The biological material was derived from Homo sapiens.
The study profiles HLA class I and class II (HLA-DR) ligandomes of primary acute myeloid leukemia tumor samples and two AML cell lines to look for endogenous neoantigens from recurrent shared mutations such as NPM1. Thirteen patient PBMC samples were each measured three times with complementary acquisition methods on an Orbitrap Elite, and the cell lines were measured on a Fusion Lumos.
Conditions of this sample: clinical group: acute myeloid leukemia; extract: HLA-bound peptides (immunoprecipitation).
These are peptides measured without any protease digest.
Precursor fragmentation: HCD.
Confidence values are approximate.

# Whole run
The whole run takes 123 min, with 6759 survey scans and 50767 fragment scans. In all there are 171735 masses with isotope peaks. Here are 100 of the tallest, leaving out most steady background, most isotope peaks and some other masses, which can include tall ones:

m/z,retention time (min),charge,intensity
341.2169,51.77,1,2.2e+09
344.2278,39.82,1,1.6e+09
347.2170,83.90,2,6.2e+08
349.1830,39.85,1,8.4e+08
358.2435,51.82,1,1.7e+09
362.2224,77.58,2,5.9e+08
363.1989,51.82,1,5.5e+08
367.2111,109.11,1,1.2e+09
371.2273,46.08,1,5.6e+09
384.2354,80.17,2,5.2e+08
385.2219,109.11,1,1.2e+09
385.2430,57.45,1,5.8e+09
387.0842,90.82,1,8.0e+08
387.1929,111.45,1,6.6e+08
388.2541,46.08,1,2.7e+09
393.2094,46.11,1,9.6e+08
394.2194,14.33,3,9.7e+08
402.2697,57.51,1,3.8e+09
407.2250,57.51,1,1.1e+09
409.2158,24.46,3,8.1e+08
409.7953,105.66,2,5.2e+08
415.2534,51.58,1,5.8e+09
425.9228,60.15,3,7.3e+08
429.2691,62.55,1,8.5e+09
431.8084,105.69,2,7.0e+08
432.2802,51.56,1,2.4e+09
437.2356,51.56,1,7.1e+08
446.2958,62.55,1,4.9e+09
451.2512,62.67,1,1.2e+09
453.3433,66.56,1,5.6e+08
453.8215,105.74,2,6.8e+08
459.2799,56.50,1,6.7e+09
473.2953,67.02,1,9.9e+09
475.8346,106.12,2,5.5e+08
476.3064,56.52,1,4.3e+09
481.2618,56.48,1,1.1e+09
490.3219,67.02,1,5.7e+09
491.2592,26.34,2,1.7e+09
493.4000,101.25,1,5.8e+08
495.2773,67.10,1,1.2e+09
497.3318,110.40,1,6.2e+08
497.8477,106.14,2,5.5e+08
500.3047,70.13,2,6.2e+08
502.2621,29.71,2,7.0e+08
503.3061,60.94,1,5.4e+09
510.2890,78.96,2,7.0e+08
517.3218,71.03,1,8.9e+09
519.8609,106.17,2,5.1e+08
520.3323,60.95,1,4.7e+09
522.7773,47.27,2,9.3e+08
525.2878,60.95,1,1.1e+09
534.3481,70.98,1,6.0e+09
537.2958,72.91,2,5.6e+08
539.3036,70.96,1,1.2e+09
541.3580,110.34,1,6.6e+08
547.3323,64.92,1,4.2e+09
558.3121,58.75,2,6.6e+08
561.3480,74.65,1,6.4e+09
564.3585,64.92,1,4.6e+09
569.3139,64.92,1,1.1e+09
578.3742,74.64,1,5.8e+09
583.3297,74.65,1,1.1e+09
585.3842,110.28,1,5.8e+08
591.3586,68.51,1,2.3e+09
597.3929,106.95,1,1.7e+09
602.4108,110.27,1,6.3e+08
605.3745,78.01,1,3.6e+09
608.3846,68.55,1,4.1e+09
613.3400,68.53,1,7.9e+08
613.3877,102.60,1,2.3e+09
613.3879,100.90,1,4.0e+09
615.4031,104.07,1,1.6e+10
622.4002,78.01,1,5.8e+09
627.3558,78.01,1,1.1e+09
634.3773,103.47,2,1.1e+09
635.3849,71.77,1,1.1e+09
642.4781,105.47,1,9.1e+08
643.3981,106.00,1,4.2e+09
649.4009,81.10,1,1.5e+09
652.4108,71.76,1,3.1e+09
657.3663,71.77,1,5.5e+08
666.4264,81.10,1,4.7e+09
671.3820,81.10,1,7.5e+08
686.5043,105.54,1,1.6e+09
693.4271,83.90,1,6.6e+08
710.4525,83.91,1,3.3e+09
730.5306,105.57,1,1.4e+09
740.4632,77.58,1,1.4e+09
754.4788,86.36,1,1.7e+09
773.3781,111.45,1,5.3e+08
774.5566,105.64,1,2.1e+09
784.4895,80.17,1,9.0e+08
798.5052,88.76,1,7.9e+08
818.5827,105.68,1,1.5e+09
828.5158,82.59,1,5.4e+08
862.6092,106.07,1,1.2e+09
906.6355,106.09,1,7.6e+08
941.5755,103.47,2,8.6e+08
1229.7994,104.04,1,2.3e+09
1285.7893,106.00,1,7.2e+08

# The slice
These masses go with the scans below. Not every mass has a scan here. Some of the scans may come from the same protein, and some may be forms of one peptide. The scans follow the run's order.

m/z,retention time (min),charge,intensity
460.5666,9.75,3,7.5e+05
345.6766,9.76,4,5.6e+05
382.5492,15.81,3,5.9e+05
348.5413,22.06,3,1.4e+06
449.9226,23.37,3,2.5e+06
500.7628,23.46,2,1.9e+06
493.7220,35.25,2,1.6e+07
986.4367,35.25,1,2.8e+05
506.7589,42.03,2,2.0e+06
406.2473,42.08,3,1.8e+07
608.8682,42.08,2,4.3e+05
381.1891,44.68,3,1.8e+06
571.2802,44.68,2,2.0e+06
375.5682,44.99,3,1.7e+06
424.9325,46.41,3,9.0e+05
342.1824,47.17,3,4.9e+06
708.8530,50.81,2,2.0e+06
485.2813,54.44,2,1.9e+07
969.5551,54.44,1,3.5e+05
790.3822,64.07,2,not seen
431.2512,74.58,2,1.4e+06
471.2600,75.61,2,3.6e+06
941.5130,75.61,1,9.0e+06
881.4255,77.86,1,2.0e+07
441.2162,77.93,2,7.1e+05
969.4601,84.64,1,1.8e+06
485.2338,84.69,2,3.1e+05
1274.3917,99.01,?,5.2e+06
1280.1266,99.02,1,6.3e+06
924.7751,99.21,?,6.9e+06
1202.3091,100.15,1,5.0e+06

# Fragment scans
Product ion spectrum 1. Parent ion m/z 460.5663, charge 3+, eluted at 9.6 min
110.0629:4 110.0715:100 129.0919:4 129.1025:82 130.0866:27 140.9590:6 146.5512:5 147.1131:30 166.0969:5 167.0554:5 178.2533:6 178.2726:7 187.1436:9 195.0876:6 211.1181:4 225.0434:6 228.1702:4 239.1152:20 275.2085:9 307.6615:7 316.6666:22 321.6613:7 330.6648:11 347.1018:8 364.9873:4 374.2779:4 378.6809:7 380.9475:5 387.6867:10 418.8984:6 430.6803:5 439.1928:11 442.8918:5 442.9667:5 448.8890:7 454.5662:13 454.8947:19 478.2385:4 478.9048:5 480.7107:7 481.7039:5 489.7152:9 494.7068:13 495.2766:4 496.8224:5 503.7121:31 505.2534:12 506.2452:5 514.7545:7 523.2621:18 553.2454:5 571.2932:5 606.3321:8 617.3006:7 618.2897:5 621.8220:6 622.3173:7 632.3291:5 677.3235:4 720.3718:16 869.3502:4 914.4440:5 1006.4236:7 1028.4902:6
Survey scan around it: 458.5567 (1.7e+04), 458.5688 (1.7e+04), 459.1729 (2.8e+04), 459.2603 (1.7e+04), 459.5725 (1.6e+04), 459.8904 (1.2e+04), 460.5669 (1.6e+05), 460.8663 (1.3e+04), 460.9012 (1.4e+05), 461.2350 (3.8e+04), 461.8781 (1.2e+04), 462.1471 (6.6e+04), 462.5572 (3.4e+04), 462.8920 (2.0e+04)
Candidate: HTINGHNCEVKK
Match confidence: 99%
Protein: Heterogeneous nuclear ribonucleoprotein A3 (HNRNPA3, P51991)
Assignments: {"147.1131": "y1+ +K", "275.2085": "y2+ +K", "374.2779": "y3+ +V", "606.3321": "y5+ +CE", "720.3718": "y6+ +N", "914.4440": "y8+ +GH", "1028.4902": "y9+ +N", "514.7545": "y9++", "571.2932": "y10++ +I", "621.8220": "y11++ +T", "239.1152": "b2+ +HT", "523.2621": "b5+ +ING", "330.6648": "b6++ +H", "387.6867": "b7++ +N", "439.1928": "b8++ +C", "1006.4236": "b9+ +E", "503.7121": "b9++", "553.2454": "b10++ +V", "617.3006": "b11++ +K", "129.1025": "y1-H2O+", "130.0866": "y1-NH3+", "505.2534": "b5-H2O+", "506.2452": "b5-NH3+", "321.6613": "b6-H2O++", "378.6809": "b7-H2O++", "430.6803": "b8-NH3++", "494.7068": "b9-H2O++", "211.1181": "a2+", "454.5662": "prec-H2O+++", "454.8947": "prec-NH3+++", "195.0876": "int. GH", "228.1702": "int. VK", "347.1018": "int. NCE", "110.0715": "imm H"}

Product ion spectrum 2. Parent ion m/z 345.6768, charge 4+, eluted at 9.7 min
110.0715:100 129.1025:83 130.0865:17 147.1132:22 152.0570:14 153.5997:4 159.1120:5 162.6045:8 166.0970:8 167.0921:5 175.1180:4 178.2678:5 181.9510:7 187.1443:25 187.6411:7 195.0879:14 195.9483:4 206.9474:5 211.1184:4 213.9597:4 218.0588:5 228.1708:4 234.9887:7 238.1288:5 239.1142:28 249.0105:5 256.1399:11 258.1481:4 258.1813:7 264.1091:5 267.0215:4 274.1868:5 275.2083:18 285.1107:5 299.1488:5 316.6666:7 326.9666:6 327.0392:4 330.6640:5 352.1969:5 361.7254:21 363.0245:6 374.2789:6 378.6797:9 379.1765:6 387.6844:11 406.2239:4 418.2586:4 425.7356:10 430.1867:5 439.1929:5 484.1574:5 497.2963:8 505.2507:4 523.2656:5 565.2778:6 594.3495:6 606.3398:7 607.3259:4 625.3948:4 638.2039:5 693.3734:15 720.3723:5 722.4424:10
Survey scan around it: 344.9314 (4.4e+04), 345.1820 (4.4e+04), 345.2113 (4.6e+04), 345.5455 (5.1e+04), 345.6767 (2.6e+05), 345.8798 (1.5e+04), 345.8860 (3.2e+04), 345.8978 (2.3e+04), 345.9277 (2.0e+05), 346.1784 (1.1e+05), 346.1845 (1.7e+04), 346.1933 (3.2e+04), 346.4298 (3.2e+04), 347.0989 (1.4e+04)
The same neutral mass as scan 1, in a different charge state and at about the same time. The peaks in common include that scan's b6++, b7++, b8++, y1+, y2+, y3+, y5+ and y6+.
Candidate: HTINGHNCEVKK
Match confidence: 99%
Protein: Heterogeneous nuclear ribonucleoprotein A3 (HNRNPA3, P51991)
Assignments: {"147.1132": "y1+ +K", "275.2083": "y2+ +K", "374.2789": "y3+ +V", "187.6411": "y3++", "606.3398": "y5+ +CE", "720.3723": "y6+ +N", "239.1142": "b2+ +HT", "352.1969": "b3+ +I", "523.2656": "b5+ +NG", "330.6640": "b6++ +H", "387.6844": "b7++ +N", "439.1929": "b8++ +C", "129.1025": "y1-H2O+", "130.0865": "y1-NH3+", "258.1813": "y2-NH3+", "505.2507": "b5-H2O+", "378.6797": "b7-H2O++", "379.1765": "b7-NH3++", "430.1867": "b8-H2O++", "211.1184": "a2+", "167.0921": "int. GH-CO", "195.0879": "int. GH", "218.0588": "int. NC", "228.1708": "int. VK", "110.0715": "imm H"}

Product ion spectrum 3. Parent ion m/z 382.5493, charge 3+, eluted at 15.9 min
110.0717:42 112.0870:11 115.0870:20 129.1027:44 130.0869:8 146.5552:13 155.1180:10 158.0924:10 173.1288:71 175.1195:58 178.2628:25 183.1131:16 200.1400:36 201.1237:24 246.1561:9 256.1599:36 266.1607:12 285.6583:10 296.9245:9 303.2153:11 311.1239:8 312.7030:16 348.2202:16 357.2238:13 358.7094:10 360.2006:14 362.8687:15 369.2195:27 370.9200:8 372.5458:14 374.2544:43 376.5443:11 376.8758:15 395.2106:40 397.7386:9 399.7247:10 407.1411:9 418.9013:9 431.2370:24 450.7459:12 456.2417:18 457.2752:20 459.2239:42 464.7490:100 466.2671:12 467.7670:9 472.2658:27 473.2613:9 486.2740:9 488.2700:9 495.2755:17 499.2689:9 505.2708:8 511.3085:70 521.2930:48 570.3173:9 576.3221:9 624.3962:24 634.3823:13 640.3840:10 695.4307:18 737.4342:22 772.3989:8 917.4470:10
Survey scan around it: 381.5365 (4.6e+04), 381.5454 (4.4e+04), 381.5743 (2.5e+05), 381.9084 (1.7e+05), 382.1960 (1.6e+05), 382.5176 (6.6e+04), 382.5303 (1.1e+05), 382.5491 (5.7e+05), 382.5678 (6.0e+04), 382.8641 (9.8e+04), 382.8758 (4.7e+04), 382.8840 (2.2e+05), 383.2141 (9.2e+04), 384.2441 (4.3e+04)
Candidate: SLRMARANAR
Match confidence: 99%
Protein: Large ribosomal subunit protein eL13 (RPL13, P26373)
Assignments: {"175.1195": "y1+ +R", "246.1561": "y2+ +A", "360.2006": "y3+ +N", "431.2370": "y4+ +A", "395.2106": "y7++ +MAR", "473.2613": "y8++ +R", "201.1237": "b2+ +SL", "357.2238": "b3+ +R", "488.2700": "b4+ +M", "450.7459": "b8++", "158.0924": "y1-NH3+", "570.3173": "y5-NH3+", "285.6583": "y5-NH3++", "772.3989": "y7-NH3+", "464.7490": "y8-NH3++", "521.2930": "y9-NH3++", "183.1131": "b2-H2O+", "173.1288": "a2+", "376.5443": "prec-H2O+++", "376.8758": "prec-NH3+++", "112.0870": "imm R-NH3"}

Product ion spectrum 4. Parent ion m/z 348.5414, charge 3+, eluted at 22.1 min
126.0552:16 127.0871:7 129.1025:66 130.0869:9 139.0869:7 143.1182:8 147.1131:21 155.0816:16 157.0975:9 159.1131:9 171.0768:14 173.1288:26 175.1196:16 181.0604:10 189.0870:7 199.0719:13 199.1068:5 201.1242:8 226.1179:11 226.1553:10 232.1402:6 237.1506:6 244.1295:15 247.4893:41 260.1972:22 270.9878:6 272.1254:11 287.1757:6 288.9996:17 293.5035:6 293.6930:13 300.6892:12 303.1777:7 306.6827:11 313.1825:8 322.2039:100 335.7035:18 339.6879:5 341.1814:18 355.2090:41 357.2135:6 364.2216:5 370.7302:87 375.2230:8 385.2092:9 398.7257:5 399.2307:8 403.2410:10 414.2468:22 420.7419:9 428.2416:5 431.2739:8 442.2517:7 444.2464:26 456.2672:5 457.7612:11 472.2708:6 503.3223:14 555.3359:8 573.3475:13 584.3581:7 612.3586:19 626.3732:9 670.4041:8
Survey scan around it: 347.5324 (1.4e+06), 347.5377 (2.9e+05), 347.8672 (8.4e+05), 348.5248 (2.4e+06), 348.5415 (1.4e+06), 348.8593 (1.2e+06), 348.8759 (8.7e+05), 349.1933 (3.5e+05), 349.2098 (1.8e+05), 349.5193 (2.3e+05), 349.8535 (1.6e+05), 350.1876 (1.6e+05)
Candidate: SIKDPKDLK
Match confidence: 99%
Protein: Peroxisomal multifunctional enzyme type 2 (HSD17B4, P51659)
Assignments: {"147.1131": "y1+ +K", "260.1972": "y2+ +L", "375.2230": "y3+ +D", "503.3223": "y4+ +K", "300.6892": "y5++ +P", "201.1242": "b2+ +SI", "444.2464": "b4+ +KD", "129.1025": "y1-H2O+", "130.0869": "y1-NH3+", "357.2135": "y3-H2O+", "173.1288": "a2+"}

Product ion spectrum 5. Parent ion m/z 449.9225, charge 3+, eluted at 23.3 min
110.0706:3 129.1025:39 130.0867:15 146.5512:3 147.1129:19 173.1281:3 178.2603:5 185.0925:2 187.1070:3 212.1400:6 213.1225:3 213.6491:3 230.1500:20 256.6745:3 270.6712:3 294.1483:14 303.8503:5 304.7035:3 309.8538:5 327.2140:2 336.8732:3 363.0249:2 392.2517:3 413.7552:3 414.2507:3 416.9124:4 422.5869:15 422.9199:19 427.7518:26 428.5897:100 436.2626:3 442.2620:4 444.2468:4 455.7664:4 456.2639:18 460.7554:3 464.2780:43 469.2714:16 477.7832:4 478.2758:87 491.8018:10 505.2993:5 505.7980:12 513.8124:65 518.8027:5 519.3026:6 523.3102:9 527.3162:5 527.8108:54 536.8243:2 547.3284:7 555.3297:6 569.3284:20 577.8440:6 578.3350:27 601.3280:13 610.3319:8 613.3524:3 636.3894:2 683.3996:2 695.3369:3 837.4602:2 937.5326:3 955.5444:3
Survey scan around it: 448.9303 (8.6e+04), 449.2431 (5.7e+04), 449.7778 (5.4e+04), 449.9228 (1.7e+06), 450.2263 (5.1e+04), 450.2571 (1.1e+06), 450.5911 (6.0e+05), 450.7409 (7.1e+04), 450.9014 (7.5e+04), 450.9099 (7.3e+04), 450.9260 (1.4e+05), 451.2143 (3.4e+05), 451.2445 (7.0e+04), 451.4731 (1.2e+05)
Candidate: RIRNISNTVM[Oxidation]K
Match confidence: 99%
Protein: Heat shock 70 kDa protein 14 (HSPA14, Q0VDF9)
Assignments: {"147.1129": "y1+ +K", "294.1483": "y2+ +M[Oxidation]", "695.3369": "y6+", "213.6491": "b3++ +RIR", "270.6712": "b4++ +N", "327.2140": "b5++ +I", "427.7518": "b7++ +SN", "955.5444": "b8+ +T", "478.2758": "b8++", "527.8108": "b9++ +V", "601.3280": "b10++ +M[Oxidation]", "129.1025": "y1-H2O+", "130.0867": "y1-NH3+", "230.1500": "y2-CH4SO+", "523.3102": "b4-NH3+", "636.3894": "b5-NH3+", "937.5326": "b8-H2O+", "469.2714": "b8-H2O++", "518.8027": "b9-H2O++", "428.5897": "prec-CH4SO+++", "444.2468": "prec-NH3+++", "519.3026": "b9-H2O++ M+1"}

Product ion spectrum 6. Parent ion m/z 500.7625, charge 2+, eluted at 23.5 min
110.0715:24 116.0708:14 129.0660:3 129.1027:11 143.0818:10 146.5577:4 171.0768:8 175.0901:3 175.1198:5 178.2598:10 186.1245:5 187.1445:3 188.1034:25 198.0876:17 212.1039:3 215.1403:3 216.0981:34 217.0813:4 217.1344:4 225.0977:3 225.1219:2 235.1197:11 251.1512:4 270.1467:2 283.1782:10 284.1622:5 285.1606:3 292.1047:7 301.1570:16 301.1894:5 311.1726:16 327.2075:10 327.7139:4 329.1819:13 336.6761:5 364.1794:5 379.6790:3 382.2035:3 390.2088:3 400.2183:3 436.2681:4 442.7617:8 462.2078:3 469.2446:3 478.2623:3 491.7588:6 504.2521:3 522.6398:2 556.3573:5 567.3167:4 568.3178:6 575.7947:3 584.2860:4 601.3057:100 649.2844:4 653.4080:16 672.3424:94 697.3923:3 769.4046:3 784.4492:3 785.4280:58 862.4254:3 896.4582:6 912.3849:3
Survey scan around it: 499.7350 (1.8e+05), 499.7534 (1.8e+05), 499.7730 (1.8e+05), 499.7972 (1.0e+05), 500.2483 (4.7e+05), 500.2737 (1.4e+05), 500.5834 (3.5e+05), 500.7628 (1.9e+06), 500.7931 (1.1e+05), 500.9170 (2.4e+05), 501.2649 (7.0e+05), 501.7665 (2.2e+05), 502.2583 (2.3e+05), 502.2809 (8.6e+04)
Candidate: NTIAPNAGSR
Match confidence: 99%
Protein: Peroxisomal multifunctional enzyme type 2 (HSD17B4, P51659)
Assignments: {"175.1198": "y1+ +R", "390.2088": "y4+ +AGS", "504.2521": "y5+ +N", "601.3057": "y6+ +P", "301.1570": "y6++", "672.3424": "y7+ +A", "336.6761": "y7++", "785.4280": "y8+ +I", "216.0981": "b2+ +NT", "329.1819": "b3+ +I", "400.2183": "b4+ +A", "198.0876": "b2-H2O+", "311.1726": "b3-H2O+", "188.1034": "a2+", "301.1894": "a3+", "491.7588": "prec-H2O++", "129.0660": "int. AG", "187.1445": "int. TI-CO", "212.1039": "int. PN", "215.1403": "int. TI"}

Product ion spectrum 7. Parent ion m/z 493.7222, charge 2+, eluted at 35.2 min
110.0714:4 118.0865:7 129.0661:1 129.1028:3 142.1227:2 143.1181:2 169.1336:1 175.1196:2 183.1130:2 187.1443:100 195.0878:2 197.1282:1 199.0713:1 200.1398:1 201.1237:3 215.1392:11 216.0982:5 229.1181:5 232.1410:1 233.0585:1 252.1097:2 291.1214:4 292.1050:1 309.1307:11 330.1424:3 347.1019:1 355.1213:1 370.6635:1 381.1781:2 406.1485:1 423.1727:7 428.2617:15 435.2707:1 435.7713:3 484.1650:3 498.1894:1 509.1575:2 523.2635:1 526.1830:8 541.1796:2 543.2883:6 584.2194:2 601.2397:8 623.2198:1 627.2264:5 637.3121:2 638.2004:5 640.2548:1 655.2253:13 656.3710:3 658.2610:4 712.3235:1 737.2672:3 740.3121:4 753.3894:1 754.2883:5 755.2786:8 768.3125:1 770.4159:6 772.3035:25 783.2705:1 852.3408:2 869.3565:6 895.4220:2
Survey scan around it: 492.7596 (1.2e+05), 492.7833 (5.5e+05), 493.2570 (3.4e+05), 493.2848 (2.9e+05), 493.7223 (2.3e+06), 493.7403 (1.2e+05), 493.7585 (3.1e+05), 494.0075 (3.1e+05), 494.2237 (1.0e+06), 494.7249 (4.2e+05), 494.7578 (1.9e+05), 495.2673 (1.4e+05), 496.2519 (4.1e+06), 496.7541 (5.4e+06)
Candidate: TINGHNCEV
Match confidence: 99%
Protein: Heterogeneous nuclear ribonucleoprotein A3 (HNRNPA3, P51991)
Assignments: {"118.0865": "y1+ +V", "601.2397": "y5+", "658.2610": "y6+ +G", "772.3035": "y7+ +N", "215.1392": "b2+ +TI", "523.2635": "b5+ +NGH", "637.3121": "b6+ +N", "740.3121": "b7+ +C", "370.6635": "b7++", "869.3565": "b8+ +E", "229.1181": "y2-H2O+", "584.2194": "y5-NH3+", "640.2548": "y6-H2O+", "754.2883": "y7-H2O+", "755.2786": "y7-NH3+", "197.1282": "b2-H2O+", "187.1443": "a2+", "712.3235": "a7+", "195.0878": "int. GH", "233.0585": "int. CE", "252.1097": "int. HN", "309.1307": "int. NGH", "347.1019": "int. NCE", "355.1213": "int. HNC", "423.1727": "int. NGHN", "110.0714": "imm H"}

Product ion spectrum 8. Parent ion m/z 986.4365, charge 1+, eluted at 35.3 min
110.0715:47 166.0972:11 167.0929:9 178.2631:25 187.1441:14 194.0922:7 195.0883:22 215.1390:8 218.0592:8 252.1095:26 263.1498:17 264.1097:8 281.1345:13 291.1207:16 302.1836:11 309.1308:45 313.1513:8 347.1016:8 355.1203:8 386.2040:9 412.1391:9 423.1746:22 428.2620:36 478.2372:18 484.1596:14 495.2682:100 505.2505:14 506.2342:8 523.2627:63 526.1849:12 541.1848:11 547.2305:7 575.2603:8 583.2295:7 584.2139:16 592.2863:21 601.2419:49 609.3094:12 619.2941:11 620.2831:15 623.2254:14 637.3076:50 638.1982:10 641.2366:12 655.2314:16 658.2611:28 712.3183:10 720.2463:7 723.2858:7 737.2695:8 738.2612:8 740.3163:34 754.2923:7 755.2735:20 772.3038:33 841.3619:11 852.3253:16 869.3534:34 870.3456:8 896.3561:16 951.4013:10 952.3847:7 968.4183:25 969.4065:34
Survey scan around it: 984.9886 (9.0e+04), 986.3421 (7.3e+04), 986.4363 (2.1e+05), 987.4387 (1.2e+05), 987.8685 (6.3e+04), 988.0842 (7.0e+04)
Same neutral mass as scan 7, in a different charge state and at about the same time. Recurring here: scan 7's b2+, b5+, b6+, b7+, b8+, y5+, y6+ and y7+.
Candidate: TINGHNCEV
Match confidence: 99%
Protein: Heterogeneous nuclear ribonucleoprotein A3 (HNRNPA3, P51991)
Assignments: {"601.2419": "y5+", "658.2611": "y6+ +G", "772.3038": "y7+ +N", "215.1390": "b2+ +TI", "386.2040": "b4+ +NG", "523.2627": "b5+ +H", "637.3076": "b6+ +N", "740.3163": "b7+ +C", "869.3534": "b8+ +E", "583.2295": "y5-H2O+", "584.2139": "y5-NH3+", "641.2366": "y6-NH3+", "754.2923": "y7-H2O+", "755.2735": "y7-NH3+", "505.2505": "b5-H2O+", "506.2342": "b5-NH3+", "619.2941": "b6-H2O+", "620.2831": "b6-NH3+", "723.2858": "b7-NH3+", "852.3253": "b8-NH3+", "187.1441": "a2+", "495.2682": "a5+", "609.3094": "a6+", "712.3183": "a7+", "841.3619": "a8+", "968.4183": "prec-H2O+", "969.4065": "prec-NH3+", "167.0929": "int. GH-CO", "195.0883": "int. GH", "218.0592": "int. NC", "252.1095": "int. HN", "309.1308": "int. NGH", "347.1016": "int. NCE", "355.1203": "int. HNC", "412.1391": "int. GHNC", "423.1746": "int. NGHN", "484.1596": "int. HNCE", "110.0715": "imm H"}

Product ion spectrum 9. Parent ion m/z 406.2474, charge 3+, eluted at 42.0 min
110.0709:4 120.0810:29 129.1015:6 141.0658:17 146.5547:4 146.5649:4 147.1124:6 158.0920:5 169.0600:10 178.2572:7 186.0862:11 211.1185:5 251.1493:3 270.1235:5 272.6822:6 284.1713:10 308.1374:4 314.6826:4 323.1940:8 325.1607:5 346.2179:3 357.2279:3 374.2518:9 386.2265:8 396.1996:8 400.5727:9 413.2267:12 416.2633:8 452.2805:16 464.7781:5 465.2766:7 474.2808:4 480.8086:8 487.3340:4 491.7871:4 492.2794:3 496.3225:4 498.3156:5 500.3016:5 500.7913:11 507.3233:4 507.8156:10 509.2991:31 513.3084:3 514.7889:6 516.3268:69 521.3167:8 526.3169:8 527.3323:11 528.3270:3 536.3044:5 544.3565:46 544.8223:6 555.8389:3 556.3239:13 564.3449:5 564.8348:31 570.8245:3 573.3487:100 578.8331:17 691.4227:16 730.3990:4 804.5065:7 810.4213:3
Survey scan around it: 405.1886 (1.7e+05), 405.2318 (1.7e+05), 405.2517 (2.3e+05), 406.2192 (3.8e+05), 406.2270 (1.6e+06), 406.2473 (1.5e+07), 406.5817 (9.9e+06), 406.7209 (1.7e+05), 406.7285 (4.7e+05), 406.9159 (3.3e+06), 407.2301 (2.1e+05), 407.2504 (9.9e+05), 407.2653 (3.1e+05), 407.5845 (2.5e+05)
Candidate: ANARLFGIRAK
Match confidence: 99%
Protein: Large ribosomal subunit protein eL13 (RPL13, P26373)
Assignments: {"147.1124": "y1+ +K", "374.2518": "y3+ +RA", "487.3340": "y4+ +I", "544.3565": "y5+ +G", "272.6822": "y5++", "691.4227": "y6+ +F", "346.2179": "y6++", "804.5065": "y7+ +L", "480.8086": "y8++ +R", "516.3268": "y9++ +A", "573.3487": "y10++ +N", "186.0862": "b2+ +AN", "413.2267": "b4+ +AR", "526.3169": "b5+ +L", "730.3990": "b7+ +FG", "500.3016": "b9++ +IR", "129.1015": "y1-H2O+", "357.2279": "y3-NH3+", "527.3323": "y5-NH3+", "507.8156": "y9-NH3++", "564.8348": "y10-NH3++", "169.0600": "b2-NH3+", "396.1996": "b4-NH3+", "491.7871": "b9-NH3++", "158.0920": "a2+", "498.3156": "a5+", "400.5727": "prec-NH3+++", "474.2808": "int. RLFG", "120.0810": "imm F"}

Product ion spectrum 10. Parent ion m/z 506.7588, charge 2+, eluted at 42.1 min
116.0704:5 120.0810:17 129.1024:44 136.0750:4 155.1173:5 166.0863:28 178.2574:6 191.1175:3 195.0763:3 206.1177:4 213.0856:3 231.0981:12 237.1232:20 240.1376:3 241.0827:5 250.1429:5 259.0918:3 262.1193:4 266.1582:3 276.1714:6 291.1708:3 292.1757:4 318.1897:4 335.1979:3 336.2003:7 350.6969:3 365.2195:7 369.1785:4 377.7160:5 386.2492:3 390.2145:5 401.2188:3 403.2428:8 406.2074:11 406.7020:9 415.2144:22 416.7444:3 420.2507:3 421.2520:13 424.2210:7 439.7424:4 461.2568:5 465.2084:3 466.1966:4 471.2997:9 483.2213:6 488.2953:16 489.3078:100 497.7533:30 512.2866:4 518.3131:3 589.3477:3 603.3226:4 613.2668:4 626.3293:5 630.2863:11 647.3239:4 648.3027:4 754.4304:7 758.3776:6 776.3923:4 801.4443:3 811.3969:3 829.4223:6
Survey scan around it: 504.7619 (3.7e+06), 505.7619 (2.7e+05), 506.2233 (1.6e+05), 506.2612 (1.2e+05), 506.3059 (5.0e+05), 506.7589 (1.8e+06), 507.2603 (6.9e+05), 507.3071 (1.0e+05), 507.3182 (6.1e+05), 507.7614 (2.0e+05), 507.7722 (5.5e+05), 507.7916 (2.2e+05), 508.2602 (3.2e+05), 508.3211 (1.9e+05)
Candidate: EEKNFKAF
Match confidence: 99%
Protein: Large ribosomal subunit protein eL13 (RPL13, P26373)
Assignments: {"166.0863": "y1+ +F", "237.1232": "y2+ +A", "365.2195": "y3+ +K", "512.2866": "y4+ +F", "626.3293": "y5+ +N", "754.4304": "y6+ +K", "377.7160": "y6++", "259.0918": "b2+ +EE", "648.3027": "b5+ +KNF", "776.3923": "b6+ +K", "424.2210": "b7++ +A", "241.0827": "b2-H2O+", "369.1785": "b3-H2O+", "483.2213": "b4-H2O+", "630.2863": "b5-H2O+", "758.3776": "b6-H2O+", "829.4223": "b7-H2O+", "415.2144": "b7-H2O++", "231.0981": "a2+", "497.7533": "prec-H2O++", "390.2145": "int. KNF", "120.0810": "imm F"}

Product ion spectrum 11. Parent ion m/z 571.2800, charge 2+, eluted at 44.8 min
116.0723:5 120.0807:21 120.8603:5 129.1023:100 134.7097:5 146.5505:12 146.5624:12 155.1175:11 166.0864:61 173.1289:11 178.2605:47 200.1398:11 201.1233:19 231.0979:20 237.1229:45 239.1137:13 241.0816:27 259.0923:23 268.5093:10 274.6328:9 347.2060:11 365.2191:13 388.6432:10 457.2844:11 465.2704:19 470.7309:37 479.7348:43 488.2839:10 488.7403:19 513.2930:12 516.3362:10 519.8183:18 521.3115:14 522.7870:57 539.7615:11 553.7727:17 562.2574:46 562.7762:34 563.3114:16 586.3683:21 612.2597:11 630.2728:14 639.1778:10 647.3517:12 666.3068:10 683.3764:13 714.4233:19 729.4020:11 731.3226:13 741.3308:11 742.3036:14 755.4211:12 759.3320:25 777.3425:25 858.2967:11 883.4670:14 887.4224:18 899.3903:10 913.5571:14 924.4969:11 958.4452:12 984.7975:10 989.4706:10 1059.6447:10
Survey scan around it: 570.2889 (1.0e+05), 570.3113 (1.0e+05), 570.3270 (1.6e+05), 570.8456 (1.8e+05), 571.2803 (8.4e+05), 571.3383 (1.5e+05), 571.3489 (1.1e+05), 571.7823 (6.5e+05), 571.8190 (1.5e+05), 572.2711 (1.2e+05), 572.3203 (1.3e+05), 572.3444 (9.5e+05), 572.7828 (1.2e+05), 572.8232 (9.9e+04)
Relative to scan 10, this peptide measures about 129.04 Da heavier. The peaks in common include that scan's b2+, y1+, y2+ and y3+. Moved by the same mass, divided by the ion's charge: scan 10's b5+ to 777.3425 (b6+ here), b7++ to 488.7403 (b8++ here), y6+ to 883.4670 (y7+ here).
Candidate: EEEKNFKAF
Match confidence: 99%
Protein: Large ribosomal subunit protein eL13 (RPL13, P26373)
Assignments: {"166.0864": "y1+ +F", "237.1229": "y2+ +A", "365.2191": "y3+ +K", "883.4670": "y7+", "259.0923": "b2+ +EE", "630.2728": "b5+ +EKN", "777.3425": "b6+ +F", "488.7403": "b8++ +KA", "347.2060": "y3-H2O+", "241.0816": "b2-H2O+", "612.2597": "b5-H2O+", "759.3320": "b6-H2O+", "887.4224": "b7-H2O+", "479.7348": "b8-H2O++", "231.0979": "a2+", "120.0807": "imm F"}

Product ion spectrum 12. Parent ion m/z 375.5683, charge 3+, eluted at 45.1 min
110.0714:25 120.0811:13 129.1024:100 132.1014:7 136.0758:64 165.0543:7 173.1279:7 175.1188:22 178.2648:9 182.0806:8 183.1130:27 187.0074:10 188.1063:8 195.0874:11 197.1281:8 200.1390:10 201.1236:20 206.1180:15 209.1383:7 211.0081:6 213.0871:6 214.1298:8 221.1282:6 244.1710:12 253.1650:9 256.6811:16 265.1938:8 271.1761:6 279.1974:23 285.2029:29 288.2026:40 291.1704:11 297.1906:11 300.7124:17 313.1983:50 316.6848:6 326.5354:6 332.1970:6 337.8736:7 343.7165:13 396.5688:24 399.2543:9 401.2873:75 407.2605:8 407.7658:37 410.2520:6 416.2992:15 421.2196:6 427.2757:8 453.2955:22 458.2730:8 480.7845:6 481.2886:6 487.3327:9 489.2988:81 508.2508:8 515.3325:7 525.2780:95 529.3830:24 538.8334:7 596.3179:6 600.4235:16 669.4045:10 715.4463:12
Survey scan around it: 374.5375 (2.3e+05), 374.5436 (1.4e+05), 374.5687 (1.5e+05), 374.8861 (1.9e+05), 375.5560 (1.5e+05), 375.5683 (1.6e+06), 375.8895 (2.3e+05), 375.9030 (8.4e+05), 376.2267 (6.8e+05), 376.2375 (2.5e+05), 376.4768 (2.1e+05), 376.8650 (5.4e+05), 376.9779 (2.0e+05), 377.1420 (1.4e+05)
Candidate: RGVPDAKIRI
Match confidence: 99%
Protein: Ribosomal protein uL16-like (RPL10L, Q96L21) (or a close relative)
Assignments: {"132.1014": "y1+ +I", "288.2026": "y2+ +R", "401.2873": "y3+ +I", "529.3830": "y4+ +K", "265.1938": "y4++", "600.4235": "y5+ +A", "300.7124": "y5++", "715.4463": "y6+ +D", "214.1298": "b2+ +RG", "313.1983": "b3+ +V", "410.2520": "b4+ +P", "525.2780": "b5+ +D", "596.3179": "b6+ +A", "271.1761": "y2-NH3+", "256.6811": "y4-NH3++", "508.2508": "b5-NH3+", "285.2029": "a3+"}

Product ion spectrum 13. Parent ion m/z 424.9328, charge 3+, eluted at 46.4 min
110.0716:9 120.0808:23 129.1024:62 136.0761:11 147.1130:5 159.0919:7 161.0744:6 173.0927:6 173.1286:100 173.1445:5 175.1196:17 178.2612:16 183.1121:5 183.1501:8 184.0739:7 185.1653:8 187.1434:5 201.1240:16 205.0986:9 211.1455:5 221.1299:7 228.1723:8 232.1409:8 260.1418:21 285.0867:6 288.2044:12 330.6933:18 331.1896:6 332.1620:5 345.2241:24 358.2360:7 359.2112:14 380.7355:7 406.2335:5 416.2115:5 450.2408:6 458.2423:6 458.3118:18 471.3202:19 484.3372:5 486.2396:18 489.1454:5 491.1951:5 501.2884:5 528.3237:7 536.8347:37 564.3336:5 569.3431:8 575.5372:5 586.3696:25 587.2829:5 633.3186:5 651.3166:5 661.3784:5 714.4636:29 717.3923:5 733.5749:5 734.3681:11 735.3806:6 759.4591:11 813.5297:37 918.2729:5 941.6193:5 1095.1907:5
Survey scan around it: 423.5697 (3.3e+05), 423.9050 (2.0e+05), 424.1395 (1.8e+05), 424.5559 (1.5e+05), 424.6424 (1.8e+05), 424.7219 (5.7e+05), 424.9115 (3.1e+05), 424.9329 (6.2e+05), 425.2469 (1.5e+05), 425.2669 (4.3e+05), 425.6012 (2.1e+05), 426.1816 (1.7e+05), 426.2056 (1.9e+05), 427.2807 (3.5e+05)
Candidate: TVMKVKQILGR
Match confidence: 99%
Protein: Heat shock 70 kDa protein 14 (HSPA14, Q0VDF9)
Assignments: {"175.1196": "y1+ +R", "232.1409": "y2+ +G", "345.2241": "y3+ +L", "458.3118": "y4+ +I", "586.3696": "y5+ +Q", "714.4636": "y6+ +K", "813.5297": "y7+ +V", "941.6193": "y8+ +K", "471.3202": "y8++", "536.8347": "y9++ +M", "201.1240": "b2+ +TV", "332.1620": "b3+ +M", "569.3431": "y5-NH3+", "528.3237": "y9-NH3++", "183.1121": "b2-H2O+", "173.1286": "a2+", "228.1723": "int. KV", "260.1418": "int. MK", "359.2112": "int. VMK"}

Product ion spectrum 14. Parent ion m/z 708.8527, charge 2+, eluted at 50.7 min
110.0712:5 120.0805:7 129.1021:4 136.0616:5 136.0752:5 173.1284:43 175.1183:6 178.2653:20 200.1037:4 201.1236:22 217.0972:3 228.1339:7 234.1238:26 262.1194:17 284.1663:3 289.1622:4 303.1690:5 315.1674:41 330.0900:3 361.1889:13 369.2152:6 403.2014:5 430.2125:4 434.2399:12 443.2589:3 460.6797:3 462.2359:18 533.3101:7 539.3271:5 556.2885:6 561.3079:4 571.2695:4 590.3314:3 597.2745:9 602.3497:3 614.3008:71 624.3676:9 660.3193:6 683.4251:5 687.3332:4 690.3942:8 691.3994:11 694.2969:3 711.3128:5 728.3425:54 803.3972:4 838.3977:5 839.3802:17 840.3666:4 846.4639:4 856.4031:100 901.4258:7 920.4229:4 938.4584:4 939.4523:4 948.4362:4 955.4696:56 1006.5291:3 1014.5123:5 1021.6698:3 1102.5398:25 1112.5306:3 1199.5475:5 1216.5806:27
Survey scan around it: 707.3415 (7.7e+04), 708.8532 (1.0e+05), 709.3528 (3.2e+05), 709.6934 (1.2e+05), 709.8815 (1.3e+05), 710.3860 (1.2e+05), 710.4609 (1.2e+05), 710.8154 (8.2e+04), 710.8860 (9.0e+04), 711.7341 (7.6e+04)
Candidate: SINFVQNPNNNR
Match confidence: 99%
Protein: Tetratricopeptide repeat protein 1 (TTC1, Q99614)
Assignments: {"175.1183": "y1+ +R", "289.1622": "y2+ +N", "403.2014": "y3+ +N", "614.3008": "y5+ +PN", "728.3425": "y6+ +N", "856.4031": "y7+ +Q", "955.4696": "y8+ +V", "1102.5398": "y9+ +F", "1216.5806": "y10+ +N", "201.1236": "b2+ +SI", "315.1674": "b3+ +N", "462.2359": "b4+ +F", "561.3079": "b5+ +V", "803.3972": "b7+ +QN", "1014.5123": "b9+ +PN", "597.2745": "y5-NH3+", "711.3128": "y6-NH3+", "839.3802": "y7-NH3+", "1199.5475": "y10-NH3+", "173.1284": "a2+", "434.2399": "a4+", "533.3101": "a5+", "228.1339": "int. IN", "234.1238": "int. NF-CO", "262.1194": "int. NF", "361.1889": "int. NFV", "120.0805": "imm F"}

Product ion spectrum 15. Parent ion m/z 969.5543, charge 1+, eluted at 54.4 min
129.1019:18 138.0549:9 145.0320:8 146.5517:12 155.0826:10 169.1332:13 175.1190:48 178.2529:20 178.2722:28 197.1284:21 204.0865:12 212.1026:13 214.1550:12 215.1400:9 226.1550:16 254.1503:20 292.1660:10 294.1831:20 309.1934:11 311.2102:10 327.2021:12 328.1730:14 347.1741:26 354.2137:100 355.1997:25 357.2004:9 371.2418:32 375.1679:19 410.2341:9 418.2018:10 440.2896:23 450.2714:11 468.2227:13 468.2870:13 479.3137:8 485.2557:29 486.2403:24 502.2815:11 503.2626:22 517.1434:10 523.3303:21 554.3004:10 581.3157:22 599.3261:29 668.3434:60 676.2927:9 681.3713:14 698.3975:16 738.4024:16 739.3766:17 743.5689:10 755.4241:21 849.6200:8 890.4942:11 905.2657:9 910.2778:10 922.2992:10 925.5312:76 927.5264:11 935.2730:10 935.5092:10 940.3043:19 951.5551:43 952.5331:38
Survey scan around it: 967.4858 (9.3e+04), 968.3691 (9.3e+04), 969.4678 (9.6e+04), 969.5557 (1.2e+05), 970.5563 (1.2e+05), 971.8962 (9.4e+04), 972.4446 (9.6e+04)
Candidate: LTGPVMPVR
Match confidence: 99%
Protein: Large ribosomal subunit protein eL13 (RPL13, P26373)
Assignments: {"175.1190": "y1+ +R", "371.2418": "y3+ +PV", "502.2815": "y4+ +M", "698.3975": "y6+ +PV", "755.4241": "y7+ +G", "215.1400": "b2+ +LT", "468.2870": "b5+ +GPV", "599.3261": "b6+ +M", "485.2557": "y4-NH3+", "681.3713": "y6-NH3+", "738.4024": "y7-NH3+", "450.2714": "b5-H2O+", "581.3157": "b6-H2O+", "440.2896": "a5+", "951.5551": "prec-H2O+", "952.5331": "prec-NH3+", "254.1503": "int. GPV", "355.1997": "int. TGPV"}

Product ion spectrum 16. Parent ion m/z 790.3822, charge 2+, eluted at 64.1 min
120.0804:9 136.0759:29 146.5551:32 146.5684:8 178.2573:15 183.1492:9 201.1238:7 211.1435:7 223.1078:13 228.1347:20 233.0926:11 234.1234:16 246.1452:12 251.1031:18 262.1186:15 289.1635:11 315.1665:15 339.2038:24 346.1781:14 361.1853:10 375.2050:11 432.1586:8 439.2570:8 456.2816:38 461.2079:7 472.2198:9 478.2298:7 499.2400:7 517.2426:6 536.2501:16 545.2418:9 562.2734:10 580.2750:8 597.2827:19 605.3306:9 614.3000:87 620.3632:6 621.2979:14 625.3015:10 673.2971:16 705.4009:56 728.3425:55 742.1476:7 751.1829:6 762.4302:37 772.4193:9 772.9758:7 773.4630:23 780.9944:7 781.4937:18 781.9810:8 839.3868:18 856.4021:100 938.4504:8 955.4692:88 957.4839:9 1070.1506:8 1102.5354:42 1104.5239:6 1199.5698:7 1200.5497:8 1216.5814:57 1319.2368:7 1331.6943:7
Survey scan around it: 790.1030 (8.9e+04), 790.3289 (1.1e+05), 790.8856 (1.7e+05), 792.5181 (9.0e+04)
Against scan 14, the neutral mass is about 163.06 Da heavier. The peaks in common include scan 14's y2+, y5+, y6+, y7+, y8+, y9+ and y10+. Moved by the same mass: scan 14's b3+ to 478.2298 (b4+ here), b4+ to 625.3015 (b5+ here).
Candidate: YSINFVQNPNNNR
Match confidence: 99%
Protein: Tetratricopeptide repeat protein 1 (TTC1, Q99614)
Assignments: {"289.1635": "y2+ +NR", "517.2426": "y4+ +NN", "614.3000": "y5+ +P", "728.3425": "y6+ +N", "856.4021": "y7+ +Q", "955.4692": "y8+ +V", "1102.5354": "y9+ +F", "1216.5814": "y10+ +N", "251.1031": "b2+ +YS", "478.2298": "b4+ +IN", "625.3015": "b5+ +F", "499.2400": "y4-H2O+", "938.4504": "y8-NH3+", "233.0926": "b2-H2O+", "346.1781": "b3-H2O+", "461.2079": "b4-NH3+", "223.1078": "a2+", "201.1238": "int. SI", "228.1347": "int. IN", "234.1234": "int. NF-CO", "262.1186": "int. NF", "315.1665": "int. SIN", "361.1853": "int. NFV", "375.2050": "int. INF", "120.0804": "imm F", "136.0759": "imm Y"}

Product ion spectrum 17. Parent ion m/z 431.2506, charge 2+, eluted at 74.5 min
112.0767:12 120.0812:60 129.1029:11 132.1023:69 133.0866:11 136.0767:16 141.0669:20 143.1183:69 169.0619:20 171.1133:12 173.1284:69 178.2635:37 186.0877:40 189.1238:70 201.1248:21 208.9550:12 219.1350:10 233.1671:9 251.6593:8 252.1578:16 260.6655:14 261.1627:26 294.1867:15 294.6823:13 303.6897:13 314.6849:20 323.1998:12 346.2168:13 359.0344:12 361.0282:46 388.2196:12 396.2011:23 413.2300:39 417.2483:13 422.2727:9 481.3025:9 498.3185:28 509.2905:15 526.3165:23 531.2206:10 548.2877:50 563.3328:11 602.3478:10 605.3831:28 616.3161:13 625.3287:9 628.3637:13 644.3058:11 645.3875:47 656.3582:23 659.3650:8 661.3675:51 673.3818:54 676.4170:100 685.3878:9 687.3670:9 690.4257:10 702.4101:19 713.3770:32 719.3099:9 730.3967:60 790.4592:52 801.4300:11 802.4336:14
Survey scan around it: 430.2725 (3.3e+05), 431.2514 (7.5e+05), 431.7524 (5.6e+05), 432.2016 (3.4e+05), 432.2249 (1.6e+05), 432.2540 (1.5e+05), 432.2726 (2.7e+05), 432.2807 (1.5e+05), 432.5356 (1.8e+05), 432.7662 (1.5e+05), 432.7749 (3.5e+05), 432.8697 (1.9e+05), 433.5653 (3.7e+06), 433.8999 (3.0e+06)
Relative to scan 9, the neutral mass is about 355.23 Da lighter. Recurring here: scan 9's b2+, b4+, b5+ and b7+. Moved by the same mass: that scan's y4+ to 132.1023 (y1+ here), y5+ to 189.1238 (y2+ here).
Candidate: ANARLFGI
Match confidence: 99%
Protein: Large ribosomal subunit protein eL13 (RPL13, P26373)
Assignments: {"132.1023": "y1+ +I", "189.1238": "y2+ +G", "605.3831": "y5+ +RLF", "676.4170": "y6+ +A", "790.4592": "y7+ +N", "186.0877": "b2+ +AN", "413.2300": "b4+ +AR", "526.3165": "b5+ +L", "673.3818": "b6+ +F", "730.3967": "b7+ +G", "171.1133": "y2-H2O+", "294.6823": "y5-NH3++", "169.0619": "b2-NH3+", "396.2011": "b4-NH3+", "509.2905": "b5-NH3+", "656.3582": "b6-NH3+", "713.3770": "b7-NH3+", "498.3185": "a5+", "645.3875": "a6+", "702.4101": "a7+", "233.1671": "int. LF-CO", "261.1627": "int. LF", "120.0812": "imm F"}

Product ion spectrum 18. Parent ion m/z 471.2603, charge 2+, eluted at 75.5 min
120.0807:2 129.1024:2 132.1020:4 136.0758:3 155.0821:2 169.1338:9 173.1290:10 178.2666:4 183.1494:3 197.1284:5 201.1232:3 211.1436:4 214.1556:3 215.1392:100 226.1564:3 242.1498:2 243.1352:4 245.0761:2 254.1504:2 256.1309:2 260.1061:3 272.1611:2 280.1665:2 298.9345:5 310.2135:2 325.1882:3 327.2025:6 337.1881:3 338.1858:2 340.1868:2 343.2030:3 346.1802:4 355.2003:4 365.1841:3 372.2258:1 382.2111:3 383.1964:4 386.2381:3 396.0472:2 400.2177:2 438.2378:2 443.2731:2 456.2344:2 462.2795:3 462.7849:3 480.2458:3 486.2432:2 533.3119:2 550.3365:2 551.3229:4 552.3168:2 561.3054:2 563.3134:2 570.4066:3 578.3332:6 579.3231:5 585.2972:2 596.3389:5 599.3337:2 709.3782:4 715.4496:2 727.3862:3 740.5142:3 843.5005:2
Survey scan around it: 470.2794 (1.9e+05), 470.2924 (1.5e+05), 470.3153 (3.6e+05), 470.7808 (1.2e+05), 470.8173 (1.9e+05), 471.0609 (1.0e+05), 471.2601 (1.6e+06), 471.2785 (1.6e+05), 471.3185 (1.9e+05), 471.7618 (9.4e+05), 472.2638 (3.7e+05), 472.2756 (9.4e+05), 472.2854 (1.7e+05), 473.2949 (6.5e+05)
Candidate: QLTGPVMPV
Match confidence: 98%
Protein: Large ribosomal subunit protein eL13 (RPL13, P26373)
Assignments: {"215.1392": "y2+ +PV", "346.1802": "y3+ +M", "599.3337": "y6+ +GPV", "242.1498": "b2+ +QL", "343.2030": "b3+ +T", "400.2177": "b4+ +G", "596.3389": "b6+ +PV", "727.3862": "b7+ +M", "197.1284": "y2-H2O+", "325.1882": "b3-H2O+", "382.2111": "b4-H2O+", "383.1964": "b4-NH3+", "480.2458": "b5-NH3+", "578.3332": "b6-H2O+", "579.3231": "b6-NH3+", "709.3782": "b7-H2O+", "214.1556": "a2+", "372.2258": "a4+", "155.0821": "int. GP", "254.1504": "int. GPV", "256.1309": "int. TGP", "272.1611": "int. LTG", "355.2003": "int. TGPV"}

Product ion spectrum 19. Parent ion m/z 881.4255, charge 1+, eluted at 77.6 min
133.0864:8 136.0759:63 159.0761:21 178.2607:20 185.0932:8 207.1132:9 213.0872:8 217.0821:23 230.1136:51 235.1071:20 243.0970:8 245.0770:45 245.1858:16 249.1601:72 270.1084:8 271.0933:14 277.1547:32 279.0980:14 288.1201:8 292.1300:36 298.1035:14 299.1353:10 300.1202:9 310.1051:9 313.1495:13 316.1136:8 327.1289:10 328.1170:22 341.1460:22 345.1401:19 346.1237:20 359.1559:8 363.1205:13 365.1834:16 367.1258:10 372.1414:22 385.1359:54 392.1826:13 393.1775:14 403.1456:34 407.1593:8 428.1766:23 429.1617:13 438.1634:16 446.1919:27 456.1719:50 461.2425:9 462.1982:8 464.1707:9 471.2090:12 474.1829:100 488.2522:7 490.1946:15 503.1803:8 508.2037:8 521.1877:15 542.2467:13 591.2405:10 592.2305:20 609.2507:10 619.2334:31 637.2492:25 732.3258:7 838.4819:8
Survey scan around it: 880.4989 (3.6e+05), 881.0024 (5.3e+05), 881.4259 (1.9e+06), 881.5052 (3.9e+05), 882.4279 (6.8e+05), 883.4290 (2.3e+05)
Candidate: DETGAYLI
Match confidence: 98%
Protein: BTB/POZ domain-containing protein KCTD2 (KCTD2, Q14681) (or a close relative)
Assignments: {"245.1858": "y2+ +LI", "245.0770": "b2+ +DE", "346.1237": "b3+ +T", "403.1456": "b4+ +G", "474.1829": "b5+ +A", "637.2492": "b6+ +Y", "385.1359": "b4-H2O+", "456.1719": "b5-H2O+", "619.2334": "b6-H2O+", "732.3258": "b7-H2O+", "217.0821": "a2+", "609.2507": "a6+", "230.1136": "int. TGA", "270.1084": "int. ETG-H2O", "288.1201": "int. ETG", "292.1300": "int. GAY", "359.1559": "int. ETGA", "393.1775": "int. TGAY", "136.0759": "imm Y"}

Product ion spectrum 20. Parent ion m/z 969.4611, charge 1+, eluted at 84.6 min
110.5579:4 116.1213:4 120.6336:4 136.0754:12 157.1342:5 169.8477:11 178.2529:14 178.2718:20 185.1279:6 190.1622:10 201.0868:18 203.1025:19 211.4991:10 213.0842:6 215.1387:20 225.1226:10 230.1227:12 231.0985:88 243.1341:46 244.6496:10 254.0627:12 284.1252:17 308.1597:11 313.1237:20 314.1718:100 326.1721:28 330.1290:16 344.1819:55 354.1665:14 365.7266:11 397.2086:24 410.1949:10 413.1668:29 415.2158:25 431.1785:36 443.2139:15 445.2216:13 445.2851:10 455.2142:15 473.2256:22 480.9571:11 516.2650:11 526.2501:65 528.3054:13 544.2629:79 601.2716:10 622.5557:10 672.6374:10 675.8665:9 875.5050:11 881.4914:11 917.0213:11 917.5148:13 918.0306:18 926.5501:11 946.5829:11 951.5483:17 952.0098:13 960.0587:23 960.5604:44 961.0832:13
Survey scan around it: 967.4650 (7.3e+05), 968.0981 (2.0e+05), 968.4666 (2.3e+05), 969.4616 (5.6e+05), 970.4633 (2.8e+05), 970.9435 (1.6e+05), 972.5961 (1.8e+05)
Candidate: TELEAIMY
Match confidence: 98%
Protein: Peroxisomal multifunctional enzyme type 2 (HSD17B4, P51659)
Assignments: {"313.1237": "y2+ +MY", "231.0985": "b2+ +TE", "344.1819": "b3+ +L", "473.2256": "b4+ +E", "544.2629": "b5+ +A", "455.2142": "b4-H2O+", "526.2501": "b5-H2O+", "203.1025": "a2+", "516.2650": "a5+", "314.1718": "int. LEA", "443.2139": "int. ELEA", "136.0754": "imm Y"}

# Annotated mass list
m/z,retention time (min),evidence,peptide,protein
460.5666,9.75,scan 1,HTINGHNCEVKK,HNRNPA3
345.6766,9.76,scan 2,HTINGHNCEVKK,HNRNPA3
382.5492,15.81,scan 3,SLRMARANAR,RPL13
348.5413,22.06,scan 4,SIKDPKDLK,HSD17B4
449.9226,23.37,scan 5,RIRNISNTVM[Oxidation]K,HSPA14
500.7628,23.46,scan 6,NTIAPNAGSR,HSD17B4
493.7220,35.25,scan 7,TINGHNCEV,HNRNPA3
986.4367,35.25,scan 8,TINGHNCEV,HNRNPA3
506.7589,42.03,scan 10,EEKNFKAF,RPL13
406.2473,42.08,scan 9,ANARLFGIRAK,RPL13
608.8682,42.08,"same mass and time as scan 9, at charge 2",ANARLFGIRAK,RPL13
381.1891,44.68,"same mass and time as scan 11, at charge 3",EEEKNFKAF,RPL13
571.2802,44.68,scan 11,EEEKNFKAF,RPL13
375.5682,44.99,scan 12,RGVPDAKIRI,RPL10L (or a close relative)
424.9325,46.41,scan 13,TVMKVKQILGR,HSPA14
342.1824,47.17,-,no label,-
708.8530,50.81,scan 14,SINFVQNPNNNR,TTC1
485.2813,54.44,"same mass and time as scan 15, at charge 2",LTGPVMPVR,RPL13
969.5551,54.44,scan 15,LTGPVMPVR,RPL13
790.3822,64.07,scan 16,YSINFVQNPNNNR,TTC1
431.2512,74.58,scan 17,ANARLFGI,RPL13
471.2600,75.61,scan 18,QLTGPVMPV,RPL13
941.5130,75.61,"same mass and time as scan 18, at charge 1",QLTGPVMPV,RPL13
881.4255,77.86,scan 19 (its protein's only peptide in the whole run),DETGAYLI,KCTD2 (or a close relative) (rests on one peptide)
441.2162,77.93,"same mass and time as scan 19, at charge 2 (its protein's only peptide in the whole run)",DETGAYLI,KCTD2 (or a close relative) (rests on one peptide)
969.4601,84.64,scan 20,TELEAIMY,HSD17B4
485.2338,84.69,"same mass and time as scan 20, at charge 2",TELEAIMY,HSD17B4
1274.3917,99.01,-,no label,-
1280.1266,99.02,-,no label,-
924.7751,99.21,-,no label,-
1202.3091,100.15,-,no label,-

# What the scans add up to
- Scans 1, 2, 7 and 8: 2 peptides of Heterogeneous nuclear ribonucleoprotein A3 (HNRNPA3, P51991). These scans cover residues 189-200 of its 378 residues.
- Scans 3, 9, 10, 11, 15, 17 and 18: 7 peptides of Large ribosomal subunit protein eL13 (RPL13, P26373). These scans cover residues 149-158, 171-179 and 181-197 of its 211 residues.
- Scans 4, 6 and 20: 3 peptides of Peroxisomal multifunctional enzyme type 2 (HSD17B4, P51659). These scans cover residues 190-199, 340-347 and 354-362 of its 736 residues.
- Scans 5 and 13: 2 peptides of Heat shock 70 kDa protein 14 (HSPA14, Q0VDF9). These scans cover residues 56-73 of its 509 residues.
- Scans 14 and 16: 2 peptides of Tetratricopeptide repeat protein 1 (TTC1, Q99614). These scans cover residues 280-292 of its 292 residues.